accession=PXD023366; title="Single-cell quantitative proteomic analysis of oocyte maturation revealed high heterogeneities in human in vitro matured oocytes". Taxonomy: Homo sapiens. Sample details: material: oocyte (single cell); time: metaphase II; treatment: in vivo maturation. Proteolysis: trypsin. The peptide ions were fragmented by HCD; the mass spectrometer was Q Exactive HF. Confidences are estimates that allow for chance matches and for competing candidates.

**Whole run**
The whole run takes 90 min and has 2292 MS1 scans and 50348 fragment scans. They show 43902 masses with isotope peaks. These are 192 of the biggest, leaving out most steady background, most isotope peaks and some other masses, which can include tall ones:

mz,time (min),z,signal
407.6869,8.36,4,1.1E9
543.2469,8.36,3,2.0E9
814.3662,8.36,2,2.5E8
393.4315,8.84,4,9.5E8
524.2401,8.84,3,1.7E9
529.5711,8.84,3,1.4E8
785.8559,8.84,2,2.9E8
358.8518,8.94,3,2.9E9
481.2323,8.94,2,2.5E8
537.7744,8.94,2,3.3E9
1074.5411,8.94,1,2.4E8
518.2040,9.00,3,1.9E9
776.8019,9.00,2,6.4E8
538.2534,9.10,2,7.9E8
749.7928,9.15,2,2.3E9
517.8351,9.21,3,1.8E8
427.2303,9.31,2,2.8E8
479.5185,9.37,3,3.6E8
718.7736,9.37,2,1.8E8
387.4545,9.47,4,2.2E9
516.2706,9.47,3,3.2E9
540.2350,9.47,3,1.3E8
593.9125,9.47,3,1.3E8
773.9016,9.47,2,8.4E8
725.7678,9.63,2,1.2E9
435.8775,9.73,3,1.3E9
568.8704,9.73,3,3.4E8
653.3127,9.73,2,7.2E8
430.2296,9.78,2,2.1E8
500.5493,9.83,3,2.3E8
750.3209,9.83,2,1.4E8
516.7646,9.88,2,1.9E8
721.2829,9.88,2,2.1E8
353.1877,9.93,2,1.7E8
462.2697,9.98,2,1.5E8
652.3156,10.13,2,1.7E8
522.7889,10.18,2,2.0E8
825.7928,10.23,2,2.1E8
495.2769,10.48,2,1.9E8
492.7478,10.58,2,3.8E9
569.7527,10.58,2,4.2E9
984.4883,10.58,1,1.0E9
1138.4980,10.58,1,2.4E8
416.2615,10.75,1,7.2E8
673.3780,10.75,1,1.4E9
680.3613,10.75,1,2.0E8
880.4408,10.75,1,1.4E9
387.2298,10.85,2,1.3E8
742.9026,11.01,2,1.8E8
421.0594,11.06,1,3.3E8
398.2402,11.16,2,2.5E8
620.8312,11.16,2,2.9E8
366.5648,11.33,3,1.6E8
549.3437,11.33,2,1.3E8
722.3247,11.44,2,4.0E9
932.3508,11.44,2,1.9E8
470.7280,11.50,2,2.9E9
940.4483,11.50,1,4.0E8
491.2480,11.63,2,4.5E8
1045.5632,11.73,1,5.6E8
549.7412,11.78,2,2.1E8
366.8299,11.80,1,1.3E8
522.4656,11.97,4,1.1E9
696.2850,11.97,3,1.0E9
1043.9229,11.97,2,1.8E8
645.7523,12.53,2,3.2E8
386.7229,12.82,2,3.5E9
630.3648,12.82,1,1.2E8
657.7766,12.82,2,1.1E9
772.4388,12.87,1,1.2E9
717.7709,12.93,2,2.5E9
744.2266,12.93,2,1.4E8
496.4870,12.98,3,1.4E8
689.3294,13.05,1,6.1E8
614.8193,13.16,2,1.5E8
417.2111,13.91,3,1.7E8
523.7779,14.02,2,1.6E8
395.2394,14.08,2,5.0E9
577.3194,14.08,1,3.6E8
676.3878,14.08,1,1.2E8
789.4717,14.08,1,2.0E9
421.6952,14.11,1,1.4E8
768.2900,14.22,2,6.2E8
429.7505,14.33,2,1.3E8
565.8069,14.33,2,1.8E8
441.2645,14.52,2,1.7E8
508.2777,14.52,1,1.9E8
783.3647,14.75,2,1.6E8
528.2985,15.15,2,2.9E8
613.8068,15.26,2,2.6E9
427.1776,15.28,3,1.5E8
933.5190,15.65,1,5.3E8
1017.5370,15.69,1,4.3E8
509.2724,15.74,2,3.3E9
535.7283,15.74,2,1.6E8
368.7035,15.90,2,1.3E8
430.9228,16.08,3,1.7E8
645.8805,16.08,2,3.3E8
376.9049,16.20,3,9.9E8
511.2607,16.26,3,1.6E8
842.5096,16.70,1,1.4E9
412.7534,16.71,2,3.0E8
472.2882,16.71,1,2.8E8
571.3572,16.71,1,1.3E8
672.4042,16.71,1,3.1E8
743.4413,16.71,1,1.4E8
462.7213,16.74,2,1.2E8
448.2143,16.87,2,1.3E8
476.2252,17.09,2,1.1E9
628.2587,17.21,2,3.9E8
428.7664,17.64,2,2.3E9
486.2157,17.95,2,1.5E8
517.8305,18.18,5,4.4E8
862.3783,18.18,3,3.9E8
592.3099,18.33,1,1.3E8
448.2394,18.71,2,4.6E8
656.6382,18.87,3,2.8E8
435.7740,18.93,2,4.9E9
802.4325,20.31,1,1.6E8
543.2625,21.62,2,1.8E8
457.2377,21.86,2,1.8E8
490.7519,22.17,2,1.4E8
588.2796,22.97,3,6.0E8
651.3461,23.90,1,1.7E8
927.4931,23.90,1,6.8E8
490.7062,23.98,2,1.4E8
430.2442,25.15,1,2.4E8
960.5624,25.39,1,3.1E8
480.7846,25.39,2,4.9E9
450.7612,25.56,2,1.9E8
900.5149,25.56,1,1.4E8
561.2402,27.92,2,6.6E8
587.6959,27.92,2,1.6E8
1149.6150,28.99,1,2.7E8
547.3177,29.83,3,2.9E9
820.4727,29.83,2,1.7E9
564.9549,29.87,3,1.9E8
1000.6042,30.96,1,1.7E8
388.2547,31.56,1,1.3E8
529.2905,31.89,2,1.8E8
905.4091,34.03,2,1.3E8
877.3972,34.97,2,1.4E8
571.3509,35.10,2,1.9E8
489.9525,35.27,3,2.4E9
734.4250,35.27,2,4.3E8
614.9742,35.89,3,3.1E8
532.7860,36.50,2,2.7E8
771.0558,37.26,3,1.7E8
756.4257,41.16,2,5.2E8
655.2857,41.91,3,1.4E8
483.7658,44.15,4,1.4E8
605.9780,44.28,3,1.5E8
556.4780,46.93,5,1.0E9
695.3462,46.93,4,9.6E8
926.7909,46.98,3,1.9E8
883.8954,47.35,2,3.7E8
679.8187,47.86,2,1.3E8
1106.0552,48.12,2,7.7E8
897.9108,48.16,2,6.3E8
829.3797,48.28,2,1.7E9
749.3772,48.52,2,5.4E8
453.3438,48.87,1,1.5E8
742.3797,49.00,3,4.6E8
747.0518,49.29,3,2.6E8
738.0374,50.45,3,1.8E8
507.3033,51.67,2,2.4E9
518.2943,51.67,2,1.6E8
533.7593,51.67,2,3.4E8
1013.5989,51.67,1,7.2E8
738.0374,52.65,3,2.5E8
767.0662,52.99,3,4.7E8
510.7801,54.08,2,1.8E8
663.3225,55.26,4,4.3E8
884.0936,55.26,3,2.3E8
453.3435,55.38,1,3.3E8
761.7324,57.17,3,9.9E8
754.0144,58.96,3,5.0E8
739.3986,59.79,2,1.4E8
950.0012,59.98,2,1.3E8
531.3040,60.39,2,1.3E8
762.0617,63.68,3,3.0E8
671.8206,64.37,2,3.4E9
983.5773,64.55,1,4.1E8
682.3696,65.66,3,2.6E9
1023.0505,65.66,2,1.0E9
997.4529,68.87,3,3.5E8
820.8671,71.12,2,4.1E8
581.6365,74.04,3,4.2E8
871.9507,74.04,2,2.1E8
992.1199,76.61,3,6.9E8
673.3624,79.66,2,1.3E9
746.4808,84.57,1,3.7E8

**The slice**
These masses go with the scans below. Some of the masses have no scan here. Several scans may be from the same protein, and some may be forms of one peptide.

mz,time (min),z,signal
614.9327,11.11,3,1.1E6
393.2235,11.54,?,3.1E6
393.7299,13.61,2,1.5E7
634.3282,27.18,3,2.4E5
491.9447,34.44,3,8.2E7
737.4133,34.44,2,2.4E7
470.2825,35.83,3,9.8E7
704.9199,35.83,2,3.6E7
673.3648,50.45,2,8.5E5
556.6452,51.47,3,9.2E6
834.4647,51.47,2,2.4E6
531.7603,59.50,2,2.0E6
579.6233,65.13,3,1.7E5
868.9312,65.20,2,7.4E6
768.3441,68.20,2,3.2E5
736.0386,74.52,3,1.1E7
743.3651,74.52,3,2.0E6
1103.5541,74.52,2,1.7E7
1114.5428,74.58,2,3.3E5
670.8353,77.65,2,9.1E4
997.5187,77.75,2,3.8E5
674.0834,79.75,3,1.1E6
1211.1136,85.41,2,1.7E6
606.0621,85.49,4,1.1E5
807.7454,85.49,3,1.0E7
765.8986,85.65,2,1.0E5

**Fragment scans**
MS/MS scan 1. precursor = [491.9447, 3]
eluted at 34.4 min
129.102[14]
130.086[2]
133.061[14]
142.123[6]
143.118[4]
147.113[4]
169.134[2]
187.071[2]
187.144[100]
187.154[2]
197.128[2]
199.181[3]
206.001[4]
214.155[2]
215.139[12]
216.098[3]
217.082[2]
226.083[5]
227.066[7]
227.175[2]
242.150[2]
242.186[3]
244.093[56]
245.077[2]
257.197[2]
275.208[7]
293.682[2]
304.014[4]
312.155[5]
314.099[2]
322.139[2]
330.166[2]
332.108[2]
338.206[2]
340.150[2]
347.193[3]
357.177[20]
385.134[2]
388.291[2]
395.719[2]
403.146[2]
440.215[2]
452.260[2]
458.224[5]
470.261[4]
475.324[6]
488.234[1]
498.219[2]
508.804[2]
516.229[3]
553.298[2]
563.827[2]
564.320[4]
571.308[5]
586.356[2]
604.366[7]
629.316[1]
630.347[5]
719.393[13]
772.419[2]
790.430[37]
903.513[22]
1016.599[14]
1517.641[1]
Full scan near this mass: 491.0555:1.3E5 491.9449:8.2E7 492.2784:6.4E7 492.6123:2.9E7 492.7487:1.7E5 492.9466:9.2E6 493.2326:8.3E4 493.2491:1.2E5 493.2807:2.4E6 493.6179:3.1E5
Peak identities:
y1-H2O 129.10
y1-NH3 130.09
y1 147.11
int(AD) 187.07
a2 187.14
b2-H2O 197.13
int(LL-CO) 199.18
int(QL-CO) 214.16
b2 215.14
int(DQ-CO) 216.10
int(ES) 217.08
int(DE-H2O) 227.07
int(LL) 227.18
int(QL) 242.15
int(LK) 242.19
int(DQ) 244.09
int(DE) 245.08
y2-H2O 257.20
y2 275.21
y5-H2O(2+) 293.68
b3-H2O 312.16
int(DES-H2O) 314.10
b3 330.17
int(DES) 332.11
int(IDQ) 357.18
y3 388.29
y7(2+) 395.72
int(ADES) 403.15
b4-H2O 440.22
y8(2+) 452.26
b4 458.22
int(IDQL) 470.26
y4 475.32
y9(2+) 508.80
b5-H2O 553.30
y10-H2O(2+) 563.83
y10-NH3(2+) 564.32
b5 571.31
y5-H2O 586.36
y5 604.37
y11(2+) 630.35
y6 719.39
y7-H2O 772.42
y7 790.43
y8 903.51
y9 1016.60
Assignment: TIDQLLADESLKK
Est. probability: 99%

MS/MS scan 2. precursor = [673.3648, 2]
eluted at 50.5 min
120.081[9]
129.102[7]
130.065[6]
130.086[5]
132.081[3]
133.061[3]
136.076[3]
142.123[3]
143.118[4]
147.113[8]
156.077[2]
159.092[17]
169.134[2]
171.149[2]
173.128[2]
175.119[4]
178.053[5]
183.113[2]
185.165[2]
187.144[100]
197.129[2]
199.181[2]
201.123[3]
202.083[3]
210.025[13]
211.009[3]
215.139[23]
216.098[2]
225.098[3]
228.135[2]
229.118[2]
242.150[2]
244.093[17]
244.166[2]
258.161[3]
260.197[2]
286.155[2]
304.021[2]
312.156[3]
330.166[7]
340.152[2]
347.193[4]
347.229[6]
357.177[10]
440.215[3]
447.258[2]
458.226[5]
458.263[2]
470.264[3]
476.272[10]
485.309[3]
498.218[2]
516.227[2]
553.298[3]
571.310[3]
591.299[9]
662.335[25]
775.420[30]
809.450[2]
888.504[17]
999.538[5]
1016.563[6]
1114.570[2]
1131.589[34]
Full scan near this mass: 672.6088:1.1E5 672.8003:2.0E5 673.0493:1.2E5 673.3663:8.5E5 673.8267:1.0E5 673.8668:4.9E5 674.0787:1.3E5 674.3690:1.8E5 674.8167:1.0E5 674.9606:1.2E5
Relative to scan 1, the neutral mass is about 128.10 Da lighter. Recurring here: scan 1's b2, b3, b4, b5 and y1. Moved by the same mass: scan 1's y3 to 260.20 (y2 here), y4 to 347.23 (y3 here), y5 to 476.27 (y4 here), y6 to 591.30 (y5 here), y7 to 662.34 (y6 here).
Peak identities:
y1-H2O 129.10
y1-NH3 130.09
y1 147.11
int(SL-CO) 173.13
int(SL-H2O) 183.11
a2 187.14
b2-H2O 197.13
int(SL) 201.12
b2 215.14
int(DQ-CO) 216.10
int(ID) 229.12
int(QL) 242.15
int(DQ) 244.09
y2 260.20
b3-H2O 312.16
b3 330.17
y3 347.23
int(IDQ) 357.18
b4-H2O 440.22
b4 458.23
y4-H2O 458.26
int(IDQL) 470.26
y4 476.27
b5-H2O 553.30
b5 571.31
y5 591.30
y6 662.34
y7 775.42
y8 888.50
y9-NH3 999.54
y9 1016.56
y10-NH3 1114.57
y10 1131.59
Assignment: TIDQLLADESLK
Est. probability: 99%

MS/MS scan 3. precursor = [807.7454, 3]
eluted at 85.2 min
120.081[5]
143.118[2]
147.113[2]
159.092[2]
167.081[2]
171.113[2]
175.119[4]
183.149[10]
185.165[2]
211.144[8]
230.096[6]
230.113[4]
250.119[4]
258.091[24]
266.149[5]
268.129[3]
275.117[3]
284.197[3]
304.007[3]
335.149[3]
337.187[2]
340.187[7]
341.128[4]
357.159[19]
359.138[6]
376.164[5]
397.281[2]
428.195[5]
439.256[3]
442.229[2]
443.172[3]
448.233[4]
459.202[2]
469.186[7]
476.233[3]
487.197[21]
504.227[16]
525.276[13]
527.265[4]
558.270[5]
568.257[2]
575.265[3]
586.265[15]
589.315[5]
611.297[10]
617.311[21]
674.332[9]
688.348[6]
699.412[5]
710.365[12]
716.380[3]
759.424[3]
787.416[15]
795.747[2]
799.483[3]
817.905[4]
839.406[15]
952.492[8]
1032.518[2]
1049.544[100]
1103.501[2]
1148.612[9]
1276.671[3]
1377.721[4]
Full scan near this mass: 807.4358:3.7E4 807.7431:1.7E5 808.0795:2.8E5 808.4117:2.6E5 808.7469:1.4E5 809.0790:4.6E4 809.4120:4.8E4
Peak identities:
F immonium 120.08
a2 143.12
b2 171.11
y1 175.12
int(IP-CO) 183.15
int(IP) 211.14
int(PC[+57.0215]-CO) 230.10
int(TQ) 230.11
int(PC[+57.0215]) 258.09
y2 335.15
int(PLE) 340.19
int(PC[+57.0215]T-H2O) 341.13
int(PC[+57.0215]V) 357.16
int(PC[+57.0215]T) 359.14
b4 428.20
int(VPLE) 439.26
y3 448.23
int(PC[+57.0215]TQ) 487.20
int(PC[+57.0215]VF) 504.23
y8(2+) 525.28
b5 527.27
int(PC[+57.0215]TQV) 586.27
y4 611.30
int(PC[+57.0215]VFI) 617.31
b6 674.33
y5 710.37
a7 759.42
b7 787.42
y13(2+) 817.91
y6 839.41
y7 952.49
y8-NH3 1032.52
y8 1049.54
y9 1148.61
y10 1276.67
y11 1377.72
Assignment: VAPC[+57.0215]VFIPC[+57.0215]TQVPLEVYLC[+57.0215]R
Est. probability: 99%

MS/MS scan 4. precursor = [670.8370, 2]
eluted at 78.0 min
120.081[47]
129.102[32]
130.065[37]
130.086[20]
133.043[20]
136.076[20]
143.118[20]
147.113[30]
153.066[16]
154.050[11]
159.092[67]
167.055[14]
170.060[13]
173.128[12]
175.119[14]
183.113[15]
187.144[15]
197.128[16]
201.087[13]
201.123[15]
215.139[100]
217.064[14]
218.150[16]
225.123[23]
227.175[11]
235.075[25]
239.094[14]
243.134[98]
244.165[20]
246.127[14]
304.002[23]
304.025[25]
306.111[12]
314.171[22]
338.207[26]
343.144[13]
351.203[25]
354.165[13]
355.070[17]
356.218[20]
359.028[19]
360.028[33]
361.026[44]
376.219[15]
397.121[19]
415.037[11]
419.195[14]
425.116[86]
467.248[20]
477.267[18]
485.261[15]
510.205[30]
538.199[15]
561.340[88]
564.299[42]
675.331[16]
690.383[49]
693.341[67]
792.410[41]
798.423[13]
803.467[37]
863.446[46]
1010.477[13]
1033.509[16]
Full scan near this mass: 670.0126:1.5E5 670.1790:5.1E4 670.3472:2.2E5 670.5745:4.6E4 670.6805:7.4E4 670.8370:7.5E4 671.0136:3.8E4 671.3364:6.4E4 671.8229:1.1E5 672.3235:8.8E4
Peak identities:
F immonium 120.08
y1-H2O 129.10
y1-NH3 130.09
C(cam) immonium 133.04
y1 147.11
a2 246.13
int(LLE-H2O) 338.21
y3 351.20
int(LLE) 356.22
a3 397.12
b3 425.12
a4 510.21
b4 538.20
y5 561.34
y6 690.38
y7 803.47
Assignment: IC[+57.0215]C[+47.9847]LLEPLGFK
Est. probability: 90%

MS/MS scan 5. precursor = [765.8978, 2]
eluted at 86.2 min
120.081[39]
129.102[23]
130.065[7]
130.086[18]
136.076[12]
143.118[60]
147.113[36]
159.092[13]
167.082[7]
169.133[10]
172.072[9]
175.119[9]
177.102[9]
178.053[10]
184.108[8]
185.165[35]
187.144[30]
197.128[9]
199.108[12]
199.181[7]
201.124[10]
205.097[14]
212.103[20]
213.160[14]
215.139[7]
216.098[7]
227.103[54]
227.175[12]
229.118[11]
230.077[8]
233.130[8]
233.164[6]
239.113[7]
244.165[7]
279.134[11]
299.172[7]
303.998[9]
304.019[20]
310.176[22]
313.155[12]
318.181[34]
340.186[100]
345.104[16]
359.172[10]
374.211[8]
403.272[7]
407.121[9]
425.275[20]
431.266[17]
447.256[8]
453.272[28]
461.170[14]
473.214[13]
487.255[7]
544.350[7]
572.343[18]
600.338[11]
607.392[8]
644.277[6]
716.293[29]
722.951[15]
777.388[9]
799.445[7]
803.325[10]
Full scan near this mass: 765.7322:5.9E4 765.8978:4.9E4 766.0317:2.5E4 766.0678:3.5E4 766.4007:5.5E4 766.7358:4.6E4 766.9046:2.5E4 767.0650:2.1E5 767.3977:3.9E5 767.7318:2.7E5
Peak identities:
F immonium 120.08
y1-H2O 129.10
y1-NH3 130.09
Y immonium 136.08
y1 147.11
a2 177.10
b2 205.10
y2 310.18
b3 318.18
a4 403.27
int(PSAC[+47.9847]) 407.12
b4 431.27
y3 461.17
b5 544.35
y6 716.29
y7 803.33
Assignment: GFLLLLASPSAC[+47.9847]YK
Est. probability: 90%

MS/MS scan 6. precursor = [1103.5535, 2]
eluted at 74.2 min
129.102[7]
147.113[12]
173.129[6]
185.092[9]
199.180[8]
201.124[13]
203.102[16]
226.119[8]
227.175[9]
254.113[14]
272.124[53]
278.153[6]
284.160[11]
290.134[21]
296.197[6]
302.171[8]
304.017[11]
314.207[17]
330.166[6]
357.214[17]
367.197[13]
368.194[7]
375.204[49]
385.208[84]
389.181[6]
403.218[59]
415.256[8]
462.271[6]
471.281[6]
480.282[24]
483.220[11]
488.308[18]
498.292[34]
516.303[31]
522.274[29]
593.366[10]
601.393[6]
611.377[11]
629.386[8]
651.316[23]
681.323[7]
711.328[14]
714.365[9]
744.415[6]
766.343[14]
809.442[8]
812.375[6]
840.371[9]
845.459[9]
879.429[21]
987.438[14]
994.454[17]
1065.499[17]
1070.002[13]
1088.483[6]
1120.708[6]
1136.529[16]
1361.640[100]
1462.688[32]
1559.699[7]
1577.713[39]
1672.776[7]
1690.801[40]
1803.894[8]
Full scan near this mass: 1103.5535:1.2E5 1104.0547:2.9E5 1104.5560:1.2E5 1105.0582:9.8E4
Peak identities:
y1-H2O 129.10
y1 147.11
int(SL-CO) 173.13
b2-H2O 185.09
int(LI-CO) 199.18
int(SL) 201.12
b2 203.10
int(PQ) 226.12
int(LI) 227.18
b3-H2O 272.12
y2 278.15
int(TSL-H2O) 284.16
b3 290.13
int(SLI-H2O) 296.20
int(TSL) 302.17
int(SLI) 314.21
int(LDT) 330.17
int(PQAA) 368.19
y3 375.20
b4-H2O 385.21
b4 403.22
int(TSLI) 415.26
int(PQAAD) 483.22
a5 488.31
b5-H2O 498.29
b5 516.30
y4 522.27
a6 601.39
b6-H2O 611.38
b6 629.39
y5 651.32
y12(2+) 681.32
b7 744.42
y6 766.34
b8 845.46
y7 879.43
y8 994.45
y9 1065.50
y10 1136.53
y12 1361.64
y13 1462.69
y14-H2O 1559.70
y14 1577.71
y15-H2O 1672.78
y15 1690.80
y16 1803.89
Assignment: TTSLILDTPQAADLDEFPMK
Est. probability: 99%

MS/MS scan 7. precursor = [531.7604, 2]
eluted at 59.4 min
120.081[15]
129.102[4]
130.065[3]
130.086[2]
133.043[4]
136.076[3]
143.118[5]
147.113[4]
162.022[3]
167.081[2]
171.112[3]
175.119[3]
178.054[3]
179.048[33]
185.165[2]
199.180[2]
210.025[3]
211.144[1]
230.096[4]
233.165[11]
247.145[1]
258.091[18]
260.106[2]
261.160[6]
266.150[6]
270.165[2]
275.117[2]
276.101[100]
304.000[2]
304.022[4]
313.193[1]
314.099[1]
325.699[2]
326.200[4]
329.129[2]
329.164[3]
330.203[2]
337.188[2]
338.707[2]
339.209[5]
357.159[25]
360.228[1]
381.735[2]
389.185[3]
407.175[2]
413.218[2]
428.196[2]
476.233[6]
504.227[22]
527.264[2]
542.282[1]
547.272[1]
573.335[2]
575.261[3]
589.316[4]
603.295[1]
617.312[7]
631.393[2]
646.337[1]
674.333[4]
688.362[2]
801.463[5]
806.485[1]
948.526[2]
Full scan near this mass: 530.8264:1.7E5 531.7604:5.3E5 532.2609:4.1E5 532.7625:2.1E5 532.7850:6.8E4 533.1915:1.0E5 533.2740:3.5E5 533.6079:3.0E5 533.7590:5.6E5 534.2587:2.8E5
Compared with scan 3, this peptide measures about 1358.71 Da lighter. Recurring here: that scan's b2, b4, b5 and b6.
Peak identities:
F immonium 120.08
C(cam) immonium 133.04
a2 143.12
b2 171.11
y1 179.05
int(IP) 211.14
int(FI-CO) 233.17
int(VF) 247.15
y2-H2O 258.09
int(C[+57.0215]V) 260.11
int(FI) 261.16
y2 276.10
int(APC[+57.0215]) 329.13
int(PC[+57.0215]V) 357.16
int(VFI) 360.23
y3 389.19
int(C[+57.0215]VF) 407.18
b4 428.20
int(PC[+57.0215]VF) 504.23
b5 527.26
int(PC[+57.0215]VFI) 617.31
a6 646.34
b6 674.33
Assignment: VAPC[+57.0215]VFIPC[+57.0215]
Est. probability: 99%

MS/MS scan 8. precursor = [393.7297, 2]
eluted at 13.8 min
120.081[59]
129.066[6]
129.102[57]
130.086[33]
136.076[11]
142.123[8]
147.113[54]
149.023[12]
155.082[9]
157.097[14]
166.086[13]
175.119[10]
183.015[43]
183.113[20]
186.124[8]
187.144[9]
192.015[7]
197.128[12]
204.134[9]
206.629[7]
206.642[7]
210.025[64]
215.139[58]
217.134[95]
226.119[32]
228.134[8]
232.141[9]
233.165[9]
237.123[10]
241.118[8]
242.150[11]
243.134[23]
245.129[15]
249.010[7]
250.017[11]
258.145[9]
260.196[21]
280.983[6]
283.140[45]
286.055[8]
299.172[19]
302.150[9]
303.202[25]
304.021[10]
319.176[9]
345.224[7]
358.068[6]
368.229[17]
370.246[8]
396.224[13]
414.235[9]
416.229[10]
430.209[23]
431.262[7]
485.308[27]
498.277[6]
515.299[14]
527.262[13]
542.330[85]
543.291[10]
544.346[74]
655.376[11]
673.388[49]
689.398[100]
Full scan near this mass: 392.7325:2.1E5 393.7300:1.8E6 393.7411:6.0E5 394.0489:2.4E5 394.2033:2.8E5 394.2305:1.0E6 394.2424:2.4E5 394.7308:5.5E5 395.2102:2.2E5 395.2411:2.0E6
Peak identities:
F immonium 120.08
y1-H2O 129.10
y1-NH3 130.09
y1 147.11
a2 217.13
b2 245.13
y2 260.20
int(GPQ) 283.14
b3 302.15
y3-H2O 370.25
int(GPQI) 396.22
int(FGPQ) 430.21
y4 485.31
b5 527.26
y5 542.33
y6 689.40
Assignment: PFGPQIK
Est. probability: 95%

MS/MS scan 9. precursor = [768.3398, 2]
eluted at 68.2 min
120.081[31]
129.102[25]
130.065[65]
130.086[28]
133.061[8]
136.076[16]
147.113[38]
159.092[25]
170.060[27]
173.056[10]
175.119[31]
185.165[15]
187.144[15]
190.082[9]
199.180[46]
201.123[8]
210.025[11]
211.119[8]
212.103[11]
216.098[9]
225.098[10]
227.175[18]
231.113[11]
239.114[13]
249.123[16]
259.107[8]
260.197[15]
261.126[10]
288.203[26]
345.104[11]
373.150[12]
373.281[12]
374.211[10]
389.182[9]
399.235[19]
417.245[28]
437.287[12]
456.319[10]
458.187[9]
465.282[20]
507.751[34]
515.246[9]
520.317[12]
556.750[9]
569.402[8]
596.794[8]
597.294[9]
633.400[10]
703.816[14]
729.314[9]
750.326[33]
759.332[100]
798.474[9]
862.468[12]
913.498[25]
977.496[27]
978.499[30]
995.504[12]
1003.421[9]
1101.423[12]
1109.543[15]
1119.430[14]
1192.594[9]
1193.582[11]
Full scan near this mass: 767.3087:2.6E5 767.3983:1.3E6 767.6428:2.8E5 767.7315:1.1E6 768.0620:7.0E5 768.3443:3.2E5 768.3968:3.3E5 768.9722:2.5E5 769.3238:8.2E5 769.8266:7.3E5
Peak identities: -
Assignment: no confident match

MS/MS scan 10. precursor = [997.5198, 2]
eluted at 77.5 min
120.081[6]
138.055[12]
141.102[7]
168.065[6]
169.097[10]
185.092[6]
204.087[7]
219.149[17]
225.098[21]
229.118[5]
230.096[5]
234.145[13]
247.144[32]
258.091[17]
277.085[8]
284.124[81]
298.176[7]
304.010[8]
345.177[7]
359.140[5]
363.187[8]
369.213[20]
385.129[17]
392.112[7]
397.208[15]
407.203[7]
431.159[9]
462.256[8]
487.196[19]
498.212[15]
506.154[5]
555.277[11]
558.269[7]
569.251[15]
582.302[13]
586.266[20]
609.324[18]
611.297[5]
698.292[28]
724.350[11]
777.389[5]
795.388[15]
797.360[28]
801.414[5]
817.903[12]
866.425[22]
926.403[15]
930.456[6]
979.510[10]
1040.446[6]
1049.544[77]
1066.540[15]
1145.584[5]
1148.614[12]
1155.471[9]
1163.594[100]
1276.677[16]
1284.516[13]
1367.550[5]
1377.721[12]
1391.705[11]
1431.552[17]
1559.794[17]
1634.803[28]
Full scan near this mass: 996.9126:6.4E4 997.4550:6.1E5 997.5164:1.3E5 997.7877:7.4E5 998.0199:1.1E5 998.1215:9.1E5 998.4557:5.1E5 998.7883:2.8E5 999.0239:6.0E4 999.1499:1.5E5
Relative to scan 3, the neutral mass is about 427.19 Da lighter. Recurring here: that scan's y4, y8, y9, y10, y11 and y13(2+). Moved by the same mass: scan 3's b6 to 247.14 (b2 here).
Peak identities:
F immonium 120.08
a2 219.15
b2 247.14
int(PC[+57.0215]T) 359.14
int(PC[+57.0215]TQ) 487.20
int(PC[+57.0215]TQV) 586.27
y4 611.30
y13(2+) 817.90
y8 1049.54
y9 1148.61
y10 1276.68
y11 1377.72
y13 1634.80
Assignment: VFIPC[+57.0215]TQVPLEVYLC[+57.0215]R
Est. probability: 90%

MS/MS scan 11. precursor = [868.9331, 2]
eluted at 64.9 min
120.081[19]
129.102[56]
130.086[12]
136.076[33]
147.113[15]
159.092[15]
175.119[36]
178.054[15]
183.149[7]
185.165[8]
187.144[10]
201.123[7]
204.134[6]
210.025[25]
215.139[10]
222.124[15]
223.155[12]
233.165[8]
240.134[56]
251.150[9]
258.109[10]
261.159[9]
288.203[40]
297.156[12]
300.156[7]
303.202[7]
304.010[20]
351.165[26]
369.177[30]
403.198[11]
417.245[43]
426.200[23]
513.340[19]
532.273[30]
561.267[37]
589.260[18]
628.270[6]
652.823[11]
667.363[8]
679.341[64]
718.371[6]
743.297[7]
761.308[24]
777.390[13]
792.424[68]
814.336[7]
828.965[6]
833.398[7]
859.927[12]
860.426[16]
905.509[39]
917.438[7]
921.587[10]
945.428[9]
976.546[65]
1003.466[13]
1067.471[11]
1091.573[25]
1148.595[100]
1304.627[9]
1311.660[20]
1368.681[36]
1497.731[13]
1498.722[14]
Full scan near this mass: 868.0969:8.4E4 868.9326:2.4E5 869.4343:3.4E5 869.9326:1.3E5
Peak identities:
F immonium 120.08
Y immonium 136.08
y1 175.12
b2-H2O 222.12
int(LF-CO) 233.17
b2 240.13
int(LF) 261.16
y2 288.20
int(DAL) 300.16
b3-H2O 351.17
b3 369.18
y3 417.25
b4 426.20
y4 532.27
a5 561.27
b5 589.26
b6-H2O 628.27
y5 679.34
b7-H2O 743.30
b7 761.31
y6 792.42
b8-H2O 814.34
parent-H2O(2+) 859.93
parent-H2O(2+) isotope 860.43
y7 905.51
a9 917.44
b9 945.43
y8 976.55
y9 1091.57
y10 1148.60
y11 1311.66
y12 1368.68
y13 1497.73
y13 isotope 1498.72
Assignment: [-17.0265]-QKEGYGDALLFDELR
Est. probability: 99%

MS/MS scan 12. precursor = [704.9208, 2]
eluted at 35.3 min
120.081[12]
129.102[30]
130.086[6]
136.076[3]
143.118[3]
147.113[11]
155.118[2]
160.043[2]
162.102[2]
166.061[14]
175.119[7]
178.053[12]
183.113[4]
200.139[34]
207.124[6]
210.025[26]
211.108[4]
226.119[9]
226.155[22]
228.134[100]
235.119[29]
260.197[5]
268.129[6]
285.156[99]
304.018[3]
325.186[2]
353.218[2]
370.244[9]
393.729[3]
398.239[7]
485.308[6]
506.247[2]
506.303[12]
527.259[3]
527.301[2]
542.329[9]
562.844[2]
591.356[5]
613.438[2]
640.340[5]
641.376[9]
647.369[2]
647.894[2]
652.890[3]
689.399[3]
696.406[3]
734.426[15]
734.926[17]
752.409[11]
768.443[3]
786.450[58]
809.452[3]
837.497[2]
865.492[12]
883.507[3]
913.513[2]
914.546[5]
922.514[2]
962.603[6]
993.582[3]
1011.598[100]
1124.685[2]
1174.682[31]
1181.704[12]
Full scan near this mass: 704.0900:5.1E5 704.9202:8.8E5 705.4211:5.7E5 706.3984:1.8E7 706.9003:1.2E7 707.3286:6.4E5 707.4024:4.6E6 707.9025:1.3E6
Against scan 8, this peptide measures about 622.38 Da heavier. The peaks in common include scan 8's y1, y2, y4, y5 and y6.
Peak identities:
F immonium 120.08
y1-H2O 129.10
y1-NH3 130.09
y1 147.11
a2 200.14
b2-NH3 211.11
int(PQ) 226.12
int(PK) 226.16
b2 228.13
y2 260.20
b3-NH3 268.13
b3 285.16
y3-H2O 370.24
y7(2+) 393.73
b4 398.24
y4 485.31
y9(2+) 506.30
int(PFGPQ) 527.26
int(PKPFG) 527.30
y5 542.33
y10(2+) 562.84
y11(2+) 591.36
y12(2+) 647.89
y6 689.40
parent-NH3(2+) 696.41
y7 786.45
y8 914.55
y9 1011.60
y10 1124.69
y11 1181.70
Assignment: NLGIPKPFGPQIK
Est. probability: 99%

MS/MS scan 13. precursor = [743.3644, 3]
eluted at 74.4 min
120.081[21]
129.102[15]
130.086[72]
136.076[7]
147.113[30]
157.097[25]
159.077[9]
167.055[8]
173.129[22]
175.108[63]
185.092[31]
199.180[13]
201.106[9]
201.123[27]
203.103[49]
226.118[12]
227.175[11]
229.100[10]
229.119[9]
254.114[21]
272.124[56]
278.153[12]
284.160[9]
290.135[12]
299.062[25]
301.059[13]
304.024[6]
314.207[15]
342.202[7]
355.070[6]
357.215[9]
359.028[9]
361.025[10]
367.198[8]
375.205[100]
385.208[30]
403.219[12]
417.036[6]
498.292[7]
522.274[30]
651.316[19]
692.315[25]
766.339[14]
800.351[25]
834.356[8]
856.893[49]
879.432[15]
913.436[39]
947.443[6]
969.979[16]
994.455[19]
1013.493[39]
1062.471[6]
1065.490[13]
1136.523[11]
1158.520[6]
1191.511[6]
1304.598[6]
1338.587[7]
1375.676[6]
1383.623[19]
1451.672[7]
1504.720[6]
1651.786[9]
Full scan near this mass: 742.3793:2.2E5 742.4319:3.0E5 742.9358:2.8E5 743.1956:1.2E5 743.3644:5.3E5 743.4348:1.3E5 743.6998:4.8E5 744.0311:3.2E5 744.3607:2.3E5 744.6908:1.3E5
Peak identities: -
Assignment: unidentified

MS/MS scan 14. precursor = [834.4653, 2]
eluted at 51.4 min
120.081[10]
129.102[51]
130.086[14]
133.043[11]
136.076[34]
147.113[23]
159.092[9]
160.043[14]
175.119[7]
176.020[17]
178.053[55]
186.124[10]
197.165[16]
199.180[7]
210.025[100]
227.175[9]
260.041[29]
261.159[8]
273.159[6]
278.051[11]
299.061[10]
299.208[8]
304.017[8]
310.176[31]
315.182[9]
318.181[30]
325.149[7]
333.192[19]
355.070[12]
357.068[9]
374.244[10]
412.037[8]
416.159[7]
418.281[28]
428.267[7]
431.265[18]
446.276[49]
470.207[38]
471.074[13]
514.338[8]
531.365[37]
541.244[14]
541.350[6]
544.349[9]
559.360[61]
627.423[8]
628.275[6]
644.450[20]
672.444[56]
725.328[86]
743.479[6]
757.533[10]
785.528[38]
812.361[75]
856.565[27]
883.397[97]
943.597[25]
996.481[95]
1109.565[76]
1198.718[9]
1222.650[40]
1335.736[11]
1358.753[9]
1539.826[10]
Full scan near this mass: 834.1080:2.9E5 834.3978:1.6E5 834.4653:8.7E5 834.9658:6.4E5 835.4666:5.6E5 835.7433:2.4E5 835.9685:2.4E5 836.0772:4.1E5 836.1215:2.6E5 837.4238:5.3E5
Peak identities:
F immonium 120.08
y1-H2O 129.10
y1-NH3 130.09
C(cam) immonium 133.04
Y immonium 136.08
y1 147.11
b2 186.12
int(LL-CO) 199.18
int(LL) 227.18
int(FL) 261.16
y2 310.18
b3-H2O 315.18
int(GFL) 318.18
b3 333.19
int(FLL) 374.24
int(PSAC[+57.0215]) 416.16
a4 418.28
b4-H2O 428.27
int(GFLL) 431.27
b4 446.28
y3 470.21
a5 531.37
y4 541.24
b5-H2O 541.35
b5 559.36
y5 628.28
a6 644.45
b6 672.44
y6 725.33
a7 757.53
b7 785.53
y7 812.36
b8 856.57
y8 883.40
b9 943.60
y9 996.48
y10 1109.57
b12 1198.72
y11 1222.65
y12 1335.74
b13 1358.75
y14 1539.83
Assignment: KGFLLLLASPSAC[+57.0215]YK
Est. probability: 99%

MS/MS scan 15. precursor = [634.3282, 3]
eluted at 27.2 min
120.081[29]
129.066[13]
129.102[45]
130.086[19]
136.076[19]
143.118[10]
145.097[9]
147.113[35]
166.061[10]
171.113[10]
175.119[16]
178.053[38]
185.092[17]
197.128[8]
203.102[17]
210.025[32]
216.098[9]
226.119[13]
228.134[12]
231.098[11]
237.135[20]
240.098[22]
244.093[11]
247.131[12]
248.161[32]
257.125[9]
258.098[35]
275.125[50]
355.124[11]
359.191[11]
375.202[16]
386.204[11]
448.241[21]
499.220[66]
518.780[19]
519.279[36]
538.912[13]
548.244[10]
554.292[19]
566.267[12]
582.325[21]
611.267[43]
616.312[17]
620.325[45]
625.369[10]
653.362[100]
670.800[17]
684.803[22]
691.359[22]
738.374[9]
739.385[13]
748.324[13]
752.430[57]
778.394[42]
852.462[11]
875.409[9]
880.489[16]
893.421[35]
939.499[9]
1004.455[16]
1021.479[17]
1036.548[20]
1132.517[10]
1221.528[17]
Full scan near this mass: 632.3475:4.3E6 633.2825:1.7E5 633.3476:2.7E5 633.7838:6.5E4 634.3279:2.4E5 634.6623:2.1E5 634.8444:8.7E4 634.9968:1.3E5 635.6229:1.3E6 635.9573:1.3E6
Peak identities:
y1-H2O 129.10
y1-NH3 130.09
int(GI-CO) 143.12
y1 147.11
int(GI) 171.11
b2 197.13
int(ET-CO) 203.10
int(SQ) 216.10
int(VQ) 228.13
int(ET) 231.10
int(QD) 244.09
y2 248.16
int(QQ) 257.13
y3-H2O 359.19
int(GISQ) 386.20
y4 448.24
y5 519.28
int(PGISQA) 554.29
y11-H2O(2+) 566.27
b6 582.33
y6 620.33
a7 625.37
b7 653.36
y7 691.36
b8 752.43
y8 778.39
y9-H2O 875.41
b9 880.49
y9 893.42
y10-NH3 1004.46
y10 1021.48
y11-NH3 1132.52
Assignment: VPGISQAVQQDSATAAETK
Est. probability: 99%

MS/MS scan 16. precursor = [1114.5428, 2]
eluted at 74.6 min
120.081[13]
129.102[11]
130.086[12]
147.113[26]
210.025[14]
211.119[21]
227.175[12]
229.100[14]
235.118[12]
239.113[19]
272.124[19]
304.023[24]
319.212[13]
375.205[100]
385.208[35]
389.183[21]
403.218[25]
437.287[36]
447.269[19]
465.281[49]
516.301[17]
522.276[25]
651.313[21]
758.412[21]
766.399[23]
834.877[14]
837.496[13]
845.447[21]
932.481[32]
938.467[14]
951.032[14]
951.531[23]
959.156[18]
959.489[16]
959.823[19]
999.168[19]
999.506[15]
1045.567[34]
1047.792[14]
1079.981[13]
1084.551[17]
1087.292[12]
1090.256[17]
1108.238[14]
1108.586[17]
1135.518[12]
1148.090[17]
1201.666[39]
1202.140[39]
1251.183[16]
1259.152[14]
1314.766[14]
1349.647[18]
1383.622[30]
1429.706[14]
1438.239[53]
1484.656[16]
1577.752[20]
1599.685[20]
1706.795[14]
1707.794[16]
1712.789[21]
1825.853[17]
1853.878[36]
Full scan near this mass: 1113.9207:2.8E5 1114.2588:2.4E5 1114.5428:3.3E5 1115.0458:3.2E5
Against scan 6, the neutral mass is about 21.98 Da heavier. Shared peaks include scan 6's b4, b5, b8, y1, y3, y4 and y5. Moved by the same mass: that scan's y12 to 1383.62, y13 to 1484.66, y14 to 1599.69, y15 to 1712.79, y16 to 1825.85.
Peak identities:
F immonium 120.08
y1-H2O 129.10
y1-NH3 130.09
y1 147.11
b3-H2O 272.12
y3 375.21
b4-H2O 385.21
b4 403.22
b5 516.30
y4 522.28
y5 651.31
b8 845.45
b13 1349.65
y12 1383.62
y13 1484.66
b15 1577.75
y14 1599.69
b16 1706.80
b16 isotope 1707.79
y15 1712.79
y16 1825.85
b17 1853.88
Assignment: TTSLILDTPQAADLDEFPMK with a sodium ion in place of a proton (+21.982 Da) (unlocalised)
Est. probability: 90%

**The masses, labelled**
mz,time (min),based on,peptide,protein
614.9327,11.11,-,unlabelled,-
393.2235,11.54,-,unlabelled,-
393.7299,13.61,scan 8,PFGPQIK,PADI6
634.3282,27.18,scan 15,VPGISQAVQQDSATAAETK,NLRP5
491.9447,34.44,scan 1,TIDQLLADESLKK,PADI6
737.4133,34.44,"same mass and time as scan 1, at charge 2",TIDQLLADESLKK,PADI6
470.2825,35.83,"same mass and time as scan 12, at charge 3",NLGIPKPFGPQIK,PADI6
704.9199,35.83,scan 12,NLGIPKPFGPQIK,PADI6
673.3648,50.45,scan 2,TIDQLLADESLK,PADI6
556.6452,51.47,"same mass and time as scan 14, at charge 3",KGFLLLLASPSAC[+57.0215]YK,PADI6
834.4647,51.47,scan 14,KGFLLLLASPSAC[+57.0215]YK,PADI6
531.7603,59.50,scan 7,VAPC[+57.0215]VFIPC[+57.0215],PADI6
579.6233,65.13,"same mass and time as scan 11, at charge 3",[-17.0265]-QKEGYGDALLFDELR,PADI6
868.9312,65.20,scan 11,[-17.0265]-QKEGYGDALLFDELR,PADI6
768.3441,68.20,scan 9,unlabelled,-
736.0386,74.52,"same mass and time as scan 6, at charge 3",TTSLILDTPQAADLDEFPMK,PADI6
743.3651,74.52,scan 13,unlabelled,-
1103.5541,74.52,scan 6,TTSLILDTPQAADLDEFPMK,PADI6
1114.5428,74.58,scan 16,TTSLILDTPQAADLDEFPMK with a sodium ion in place of a proton (+21.982 Da) (unlocalised),PADI6
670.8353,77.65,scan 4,IC[+57.0215]C[+47.9847]LLEPLGFK,PADI6
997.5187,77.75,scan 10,VFIPC[+57.0215]TQVPLEVYLC[+57.0215]R,PADI6
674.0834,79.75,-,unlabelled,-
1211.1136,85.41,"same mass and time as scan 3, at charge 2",VAPC[+57.0215]VFIPC[+57.0215]TQVPLEVYLC[+57.0215]R,PADI6
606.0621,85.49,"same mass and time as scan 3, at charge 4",VAPC[+57.0215]VFIPC[+57.0215]TQVPLEVYLC[+57.0215]R,PADI6
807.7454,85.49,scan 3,VAPC[+57.0215]VFIPC[+57.0215]TQVPLEVYLC[+57.0215]R,PADI6
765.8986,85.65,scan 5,GFLLLLASPSAC[+47.9847]YK,PADI6

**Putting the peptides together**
- Scans 1, 2, 3, 4, 5, 6, 7, 8, 10, 11, 12, 14 and 16: 12 peptides of Inactive protein-arginine deiminase type-6 (PADI6, Q6TGC4). These scans cover residues 302-321, 372-391, 498-512, 518-532, 545-557, 626-638 and 647-657 of its 694 residues.